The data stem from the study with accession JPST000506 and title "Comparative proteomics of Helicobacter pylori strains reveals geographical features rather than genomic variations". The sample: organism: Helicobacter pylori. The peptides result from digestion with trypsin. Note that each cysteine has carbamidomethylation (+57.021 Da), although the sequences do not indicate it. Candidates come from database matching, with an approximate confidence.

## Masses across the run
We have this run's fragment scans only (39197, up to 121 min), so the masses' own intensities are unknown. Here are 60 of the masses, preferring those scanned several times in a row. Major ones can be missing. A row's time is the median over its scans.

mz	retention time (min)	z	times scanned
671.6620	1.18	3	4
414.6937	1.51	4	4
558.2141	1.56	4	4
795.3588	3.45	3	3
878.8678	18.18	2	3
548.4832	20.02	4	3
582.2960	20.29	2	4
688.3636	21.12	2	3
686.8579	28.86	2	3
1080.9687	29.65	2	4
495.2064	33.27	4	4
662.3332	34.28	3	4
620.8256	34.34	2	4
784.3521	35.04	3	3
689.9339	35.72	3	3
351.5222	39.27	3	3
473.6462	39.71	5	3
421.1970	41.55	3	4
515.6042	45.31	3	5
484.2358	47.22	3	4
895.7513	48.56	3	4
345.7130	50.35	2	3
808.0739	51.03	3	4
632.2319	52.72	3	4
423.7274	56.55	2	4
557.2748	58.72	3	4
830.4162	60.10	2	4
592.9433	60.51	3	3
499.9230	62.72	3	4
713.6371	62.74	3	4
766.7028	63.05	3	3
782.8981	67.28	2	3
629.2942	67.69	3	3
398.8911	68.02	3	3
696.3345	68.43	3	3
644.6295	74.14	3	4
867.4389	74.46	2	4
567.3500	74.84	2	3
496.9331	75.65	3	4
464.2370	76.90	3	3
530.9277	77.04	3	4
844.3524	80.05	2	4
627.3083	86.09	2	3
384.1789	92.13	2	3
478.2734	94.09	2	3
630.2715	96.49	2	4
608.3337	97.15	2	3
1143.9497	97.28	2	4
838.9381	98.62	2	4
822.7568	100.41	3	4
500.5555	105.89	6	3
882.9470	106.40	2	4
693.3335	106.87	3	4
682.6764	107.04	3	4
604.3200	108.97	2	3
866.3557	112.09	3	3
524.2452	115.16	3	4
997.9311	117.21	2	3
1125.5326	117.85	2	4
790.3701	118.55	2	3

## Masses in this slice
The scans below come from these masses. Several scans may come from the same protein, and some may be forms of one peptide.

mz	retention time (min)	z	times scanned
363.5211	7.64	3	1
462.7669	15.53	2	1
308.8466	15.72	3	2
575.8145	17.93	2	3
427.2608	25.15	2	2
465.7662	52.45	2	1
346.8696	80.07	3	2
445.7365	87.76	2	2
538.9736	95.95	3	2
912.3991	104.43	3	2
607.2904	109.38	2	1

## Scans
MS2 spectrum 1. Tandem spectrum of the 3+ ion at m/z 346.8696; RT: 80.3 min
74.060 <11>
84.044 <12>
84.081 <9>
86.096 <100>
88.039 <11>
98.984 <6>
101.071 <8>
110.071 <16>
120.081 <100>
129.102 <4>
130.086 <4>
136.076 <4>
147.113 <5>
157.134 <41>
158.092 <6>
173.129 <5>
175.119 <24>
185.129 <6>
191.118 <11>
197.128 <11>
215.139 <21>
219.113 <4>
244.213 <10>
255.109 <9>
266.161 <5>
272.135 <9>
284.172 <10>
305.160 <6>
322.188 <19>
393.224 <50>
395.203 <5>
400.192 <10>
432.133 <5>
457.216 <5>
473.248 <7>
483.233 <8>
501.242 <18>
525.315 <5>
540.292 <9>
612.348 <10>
Annotated peaks:
147.113 → y1 +K
74.060 → y1^2+
284.172 → y2 +H
525.315 → y4 +LQ
612.348 → y5 +S
185.129 → b2 +AI
129.102 → y1-18
130.086 → y1-17
266.161 → y2-18
395.203 → y3-17
157.134 → a2
84.044 → imm E-18
84.081 → imm K-17
86.096 → imm L/I
101.071 → imm Q
110.071 → imm H
Peptide: AIELSLQHK
Chance of being right: 99%
Competing matches: none in contention
Likely co-fragmented peptide: DRQTFAFR (3+), giving y1 175.119, b2 272.135, y2 322.188, y3 393.224, b3 400.192, b4 501.242, y4 540.292

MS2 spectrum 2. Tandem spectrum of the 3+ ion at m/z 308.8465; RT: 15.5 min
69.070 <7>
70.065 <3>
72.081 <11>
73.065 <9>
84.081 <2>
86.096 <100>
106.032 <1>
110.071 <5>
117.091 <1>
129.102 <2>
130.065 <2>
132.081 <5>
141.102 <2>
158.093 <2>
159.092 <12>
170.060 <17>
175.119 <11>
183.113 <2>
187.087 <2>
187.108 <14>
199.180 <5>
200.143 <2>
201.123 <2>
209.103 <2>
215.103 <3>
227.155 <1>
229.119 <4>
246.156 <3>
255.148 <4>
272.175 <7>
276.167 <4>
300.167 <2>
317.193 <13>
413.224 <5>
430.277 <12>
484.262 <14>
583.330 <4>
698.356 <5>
Annotated peaks:
175.119 → y1 +R
276.167 → y2 +T
413.224 → y3 +H
484.262 → y4 +A
583.330 → y5 +V
698.356 → y6 +D
158.093 → y1-17
199.180 → a2
187.108 → int DV-28
201.123 → int ID-28
209.103 → int AH
215.103 → int DV
229.119 → int ID
72.081 → imm V
86.096 → imm L/I
110.071 → imm H
Peptide: IIDVAHTR
Chance of being right: 99%
Competing matches: none in contention

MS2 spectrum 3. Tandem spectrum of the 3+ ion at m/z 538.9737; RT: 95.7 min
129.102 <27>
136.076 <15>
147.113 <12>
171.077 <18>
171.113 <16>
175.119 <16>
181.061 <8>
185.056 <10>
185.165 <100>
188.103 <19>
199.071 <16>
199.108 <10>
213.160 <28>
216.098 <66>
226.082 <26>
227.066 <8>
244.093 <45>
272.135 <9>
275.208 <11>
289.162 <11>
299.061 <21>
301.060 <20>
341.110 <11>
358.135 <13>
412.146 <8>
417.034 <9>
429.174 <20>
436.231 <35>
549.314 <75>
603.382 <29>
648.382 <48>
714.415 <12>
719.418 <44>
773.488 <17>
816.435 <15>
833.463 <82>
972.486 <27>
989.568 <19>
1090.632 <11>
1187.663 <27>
Annotated peaks:
147.113 → y1 +K
275.208 → y2 +K
603.382 → y6
773.488 → y8 +GI
989.568 → y10 +SE
1187.663 → y12 +PT
213.160 → b2 +VI
129.102 → y1-18
185.165 → a2
216.098 → int SGA
Peptide: VINTPTSEGISGAIKK
Chance of being right: 90%
Competing matches: none in contention
Likely co-fragmented peptide: NENAVLFNR (2+), giving y1 175.119, b2 244.093, y2 289.162, b3 358.135, b4 429.174, y3 436.231, y4 549.314, y5 648.382, y6 719.418, y7 833.463

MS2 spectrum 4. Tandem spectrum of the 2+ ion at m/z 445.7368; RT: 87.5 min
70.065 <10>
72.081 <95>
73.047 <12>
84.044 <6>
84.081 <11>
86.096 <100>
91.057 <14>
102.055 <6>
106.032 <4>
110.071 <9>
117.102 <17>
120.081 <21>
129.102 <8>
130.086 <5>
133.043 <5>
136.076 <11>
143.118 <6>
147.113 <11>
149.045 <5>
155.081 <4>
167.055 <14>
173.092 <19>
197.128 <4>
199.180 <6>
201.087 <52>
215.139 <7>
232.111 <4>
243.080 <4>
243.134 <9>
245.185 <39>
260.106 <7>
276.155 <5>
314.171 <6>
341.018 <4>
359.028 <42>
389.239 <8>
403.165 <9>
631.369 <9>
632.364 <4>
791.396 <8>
Annotated peaks:
147.113 → y1 +K
276.155 → y2 +E
389.239 → y3 +L
631.369 → y5 +LE
791.396 → y6 +C
260.106 → b2 +VC
129.102 → y1-18
130.086 → y1-17
232.111 → a2
215.139 → int LE-28
243.134 → int LE
403.165 → int CLE
72.081 → imm V
84.044 → imm E-18
84.081 → imm K-17
86.096 → imm L/I
102.055 → imm E
133.043 → imm C(cam)
Peptide: VCLELEK
Chance of being right: 99%
Competing matches: none in contention

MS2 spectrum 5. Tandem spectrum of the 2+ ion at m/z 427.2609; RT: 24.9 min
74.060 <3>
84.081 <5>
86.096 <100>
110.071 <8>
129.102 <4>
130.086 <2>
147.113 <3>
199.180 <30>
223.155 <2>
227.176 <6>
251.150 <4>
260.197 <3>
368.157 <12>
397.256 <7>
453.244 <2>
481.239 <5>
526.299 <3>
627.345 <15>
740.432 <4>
Annotated peaks:
147.113 → y1 +K
260.197 → y2 +L
397.256 → y3 +H
526.299 → y4 +E
627.345 → y5 +T
740.432 → y6 +L
227.176 → b2 +LL
129.102 → y1-18
130.086 → y1-17
199.180 → a2
223.155 → int HL-28
251.150 → int HL
368.157 → int TEH
481.239 → int LTEH
74.060 → imm T
84.081 → imm K-17
86.096 → imm L/I
110.071 → imm H
Peptide: LLTEHLK
Chance of being right: 99%
Competing matches: none in contention

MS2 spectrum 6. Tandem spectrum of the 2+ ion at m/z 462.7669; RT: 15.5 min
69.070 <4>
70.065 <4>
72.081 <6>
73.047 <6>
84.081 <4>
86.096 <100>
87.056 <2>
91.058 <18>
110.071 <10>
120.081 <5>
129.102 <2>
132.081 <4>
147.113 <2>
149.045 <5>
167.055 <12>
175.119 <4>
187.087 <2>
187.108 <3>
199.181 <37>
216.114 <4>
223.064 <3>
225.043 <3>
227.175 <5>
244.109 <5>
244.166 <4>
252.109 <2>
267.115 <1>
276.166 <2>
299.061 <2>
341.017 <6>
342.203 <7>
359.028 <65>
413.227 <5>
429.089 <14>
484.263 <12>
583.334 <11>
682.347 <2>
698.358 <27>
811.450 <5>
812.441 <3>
The same neutral mass as scan 2, at another charge and at about the same time. Shared peaks include scan 2's y1, y2, y3, y4, y5 and y6.
Annotated peaks:
175.119 → y1 +R
276.166 → y2 +T
413.227 → y3 +H
484.263 → y4 +A
583.334 → y5 +V
698.358 → y6 +D
811.450 → y7 +I
227.175 → b2 +II
342.203 → b3 +D
199.181 → a2
72.081 → imm V
86.096 → imm L/I
110.071 → imm H
Peptide: IIDVAHTR
Chance of being right: 99%
Competing matches: none in contention

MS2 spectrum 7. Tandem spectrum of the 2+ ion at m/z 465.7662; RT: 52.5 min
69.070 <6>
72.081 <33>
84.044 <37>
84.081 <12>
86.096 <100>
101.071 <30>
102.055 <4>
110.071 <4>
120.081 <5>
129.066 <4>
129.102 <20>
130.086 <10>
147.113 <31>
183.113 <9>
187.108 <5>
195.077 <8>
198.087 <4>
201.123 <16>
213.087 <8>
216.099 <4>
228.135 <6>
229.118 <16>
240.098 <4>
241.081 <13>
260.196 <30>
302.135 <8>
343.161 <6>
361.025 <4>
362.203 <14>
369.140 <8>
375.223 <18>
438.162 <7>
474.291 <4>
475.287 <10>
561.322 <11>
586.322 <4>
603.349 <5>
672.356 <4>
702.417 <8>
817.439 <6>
Annotated peaks:
147.113 → y1 +K
362.203 → y3 +SQ
475.287 → y4 +I
603.349 → y5 +Q
702.417 → y6 +V
817.439 → y7 +D
229.118 → b2 +ID
129.102 → y1-18
130.086 → y1-17
586.322 → y5-17
201.123 → a2
198.087 → int SQ-18
216.099 → int SQ
228.135 → int VQ
343.161 → int DVQ
72.081 → imm V
84.044 → imm Q-17
84.081 → imm K-17
86.096 → imm L/I
101.071 → imm Q
Peptide: IDVQISQK
Chance of being right: 99%
Competing matches: none in contention

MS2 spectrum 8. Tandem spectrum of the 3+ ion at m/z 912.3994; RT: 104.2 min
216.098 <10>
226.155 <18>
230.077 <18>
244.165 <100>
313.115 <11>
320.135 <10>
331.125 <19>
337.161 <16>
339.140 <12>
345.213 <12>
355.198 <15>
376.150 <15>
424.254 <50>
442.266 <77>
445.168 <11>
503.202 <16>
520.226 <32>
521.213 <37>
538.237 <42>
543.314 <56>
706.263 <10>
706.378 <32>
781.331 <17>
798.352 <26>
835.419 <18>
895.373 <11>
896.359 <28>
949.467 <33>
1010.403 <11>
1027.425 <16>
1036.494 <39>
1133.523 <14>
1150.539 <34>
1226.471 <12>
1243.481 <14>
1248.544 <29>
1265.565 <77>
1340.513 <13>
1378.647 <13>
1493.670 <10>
Annotated peaks:
244.165 → y2 +PK
345.213 → y3 +T
442.266 → y4 +P
543.314 → y5 +T
706.378 → y6 +Y
835.419 → y7 +E
949.467 → y8 +N
1036.494 → y9 +S
1150.539 → y10 +N
1265.565 → y11 +D
1378.647 → y12 +L
337.161 → b3 +QAH
538.237 → b5 +SN
798.352 → b7 +PY
1027.425 → b9 +DN
226.155 → y2-18
424.254 → y4-18
1248.544 → y11-17
320.135 → b3-17
520.226 → b5-18
521.213 → b5-17
781.331 → b7-17
895.373 → b8-18
896.359 → b8-17
1010.403 → b9-17
1226.471 → b11-17
1340.513 → b12-17
216.098 → int NT
230.077 → int DN
313.115 → int DNT-18
331.125 → int DNT
339.140 → int HSN
376.150 → int PYD
445.168 → int NTDN
706.263 → int PYDNTD
Peptide: QAHSNPYDNTDNLDNSNEYTPTPK
Chance of being right: 99%
Competing matches: none in contention

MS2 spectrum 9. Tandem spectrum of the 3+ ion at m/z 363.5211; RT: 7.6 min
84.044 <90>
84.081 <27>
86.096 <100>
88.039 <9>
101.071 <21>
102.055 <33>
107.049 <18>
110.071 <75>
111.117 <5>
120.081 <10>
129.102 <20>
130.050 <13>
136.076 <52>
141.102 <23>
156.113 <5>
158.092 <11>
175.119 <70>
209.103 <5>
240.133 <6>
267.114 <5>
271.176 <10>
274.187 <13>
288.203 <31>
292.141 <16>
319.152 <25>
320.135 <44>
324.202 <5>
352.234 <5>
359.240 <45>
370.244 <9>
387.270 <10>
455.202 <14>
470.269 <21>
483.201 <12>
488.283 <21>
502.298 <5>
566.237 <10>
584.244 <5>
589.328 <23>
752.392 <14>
Annotated peaks:
175.119 → y1 +R
288.203 → y2 +L
359.240 → y3 +A
488.283 → y4 +E
589.328 → y5 +T
752.392 → y6 +Y
158.092 → y1-17
271.176 → y2-17
470.269 → y4-18
319.152 → b3-18
320.135 → b3-17
483.201 → b4-17
584.244 → b5-17
101.071 → a1
209.103 → int AH
84.044 → imm E-18
86.096 → imm L/I
102.055 → imm E
110.071 → imm H
136.076 → imm Y
Peptide: QAHYTEALR
Chance of being right: 99%
Competing matches: none in contention

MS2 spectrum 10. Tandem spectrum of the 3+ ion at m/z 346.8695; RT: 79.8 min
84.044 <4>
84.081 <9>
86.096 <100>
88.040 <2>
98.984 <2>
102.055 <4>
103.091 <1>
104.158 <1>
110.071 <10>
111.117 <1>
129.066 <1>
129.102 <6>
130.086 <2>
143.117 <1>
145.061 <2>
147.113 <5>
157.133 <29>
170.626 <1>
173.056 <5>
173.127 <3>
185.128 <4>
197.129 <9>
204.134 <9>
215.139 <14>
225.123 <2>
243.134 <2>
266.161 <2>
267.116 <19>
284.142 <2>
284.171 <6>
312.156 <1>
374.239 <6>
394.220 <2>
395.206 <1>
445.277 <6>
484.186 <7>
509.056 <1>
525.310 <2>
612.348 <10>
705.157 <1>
Same precursor as scan 1. Recurring here: scan 1's b2, y1, y2, y4 and y5.
Annotated peaks:
147.113 → y1 +K
284.171 → y2 +H
525.310 → y4 +LQ
612.348 → y5 +S
185.128 → b2 +AI
129.102 → y1-18
130.086 → y1-17
266.161 → y2-18
394.220 → y3-18
395.206 → y3-17
157.133 → a2
215.139 → int IE-28
225.123 → int IE-18
243.134 → int IE
84.044 → imm E-18
84.081 → imm K-17
86.096 → imm L/I
102.055 → imm E
110.071 → imm H
Peptide: AIELSLQHK
Chance of being right: 99%
Competing matches: none in contention

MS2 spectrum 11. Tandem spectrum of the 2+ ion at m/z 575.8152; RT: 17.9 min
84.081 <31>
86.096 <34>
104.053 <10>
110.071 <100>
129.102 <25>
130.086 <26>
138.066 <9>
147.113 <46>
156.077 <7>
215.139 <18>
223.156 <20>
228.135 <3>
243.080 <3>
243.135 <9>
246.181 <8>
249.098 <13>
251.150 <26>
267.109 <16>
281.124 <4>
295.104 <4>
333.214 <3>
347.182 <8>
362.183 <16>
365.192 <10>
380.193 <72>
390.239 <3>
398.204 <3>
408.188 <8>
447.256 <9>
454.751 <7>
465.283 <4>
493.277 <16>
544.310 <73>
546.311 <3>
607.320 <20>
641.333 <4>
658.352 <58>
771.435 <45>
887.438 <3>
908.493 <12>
Annotated peaks:
147.113 → y1 +K
246.181 → y2 +V
333.214 → y3 +S
390.239 → y4 +G
447.256 → y5 +G
544.310 → y6 +P
658.352 → y7 +N
771.435 → y8 +L
908.493 → y9 +H
454.751 → y9^2+
243.135 → b2 +LE
380.193 → b3 +H
493.277 → b4 +L
607.320 → b5 +N
129.102 → y1-18
130.086 → y1-17
362.183 → b3-18
887.438 → b9-18
215.139 → a2
465.283 → a4
223.156 → int HL-28
228.135 → int LN
249.098 → int EH-18
251.150 → int HL
267.109 → int EH
365.192 → int HLN
398.204 → int PGGSV
84.081 → imm K-17
86.096 → imm L/I
110.071 → imm H
Peptide: LEHLNPGGSVK
Chance of being right: 99%
Competing matches: none in contention

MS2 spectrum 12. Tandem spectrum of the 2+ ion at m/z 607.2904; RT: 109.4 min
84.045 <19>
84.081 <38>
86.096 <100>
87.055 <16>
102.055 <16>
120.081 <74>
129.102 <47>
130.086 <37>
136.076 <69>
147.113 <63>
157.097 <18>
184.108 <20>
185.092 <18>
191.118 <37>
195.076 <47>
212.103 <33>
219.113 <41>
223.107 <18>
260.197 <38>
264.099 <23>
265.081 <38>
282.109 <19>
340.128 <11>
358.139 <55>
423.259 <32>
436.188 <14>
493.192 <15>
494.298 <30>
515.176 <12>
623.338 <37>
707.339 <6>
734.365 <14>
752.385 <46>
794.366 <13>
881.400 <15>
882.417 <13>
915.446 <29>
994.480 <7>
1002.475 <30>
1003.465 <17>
Annotated peaks:
147.113 → y1 +K
260.197 → y2 +L
423.259 → y3 +Y
494.298 → y4 +A
623.338 → y5 +E
752.385 → y6 +E
915.446 → y7 +Y
1002.475 → y8 +S
212.103 → b2 +NP
129.102 → y1-18
130.086 → y1-17
734.365 → y6-18
195.076 → b2-17
282.109 → b3-17
87.055 → a1
184.108 → a2
157.097 → int PS-28
185.092 → int PS
493.192 → int YEEA
84.045 → imm E-18
84.081 → imm K-17
86.096 → imm L/I
102.055 → imm E
136.076 → imm Y
Peptide: NPSYEEAYLK
Chance of being right: 99%
Competing matches: none in contention

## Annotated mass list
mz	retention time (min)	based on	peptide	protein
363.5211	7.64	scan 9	QAHYTEALR	a variant or close relative of Histidine kinase (A0AAW9KM72)
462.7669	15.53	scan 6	IIDVAHTR	ctkA
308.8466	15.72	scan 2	IIDVAHTR	ctkA
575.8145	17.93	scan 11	LEHLNPGGSVK	cysM
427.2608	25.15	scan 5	LLTEHLK	rpsO
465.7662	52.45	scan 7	IDVQISQK	Histidine kinase (A0AAW9KM72)
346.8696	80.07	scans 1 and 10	AIELSLQHK	ctkA
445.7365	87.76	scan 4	VCLELEK	murD
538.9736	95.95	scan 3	VINTPTSEGISGAIKK	cysM
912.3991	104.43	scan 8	QAHSNPYDNTDNLDNSNEYTPTPK	a variant or close relative of ctkA
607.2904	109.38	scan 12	NPSYEEAYLK	DNA protecting protein DprA (A0ABD6QYI8)

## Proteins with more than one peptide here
- Scans 1, 2, 6, 8 and 10: 3 peptides of Serine/threonine-protein kinase CtkA (ctkA, Q9ZKJ5) or of its close relatives.
- Scans 3 and 11: 2 peptides of Cysteine synthase (cysM, P56067). These scans cover residues 36-46 and 115-130 of its 306 residues.
- Scans 7 and 9: 2 peptides of Histidine kinase (RGC63_00900, A0AAW9KM72) or of its close relatives.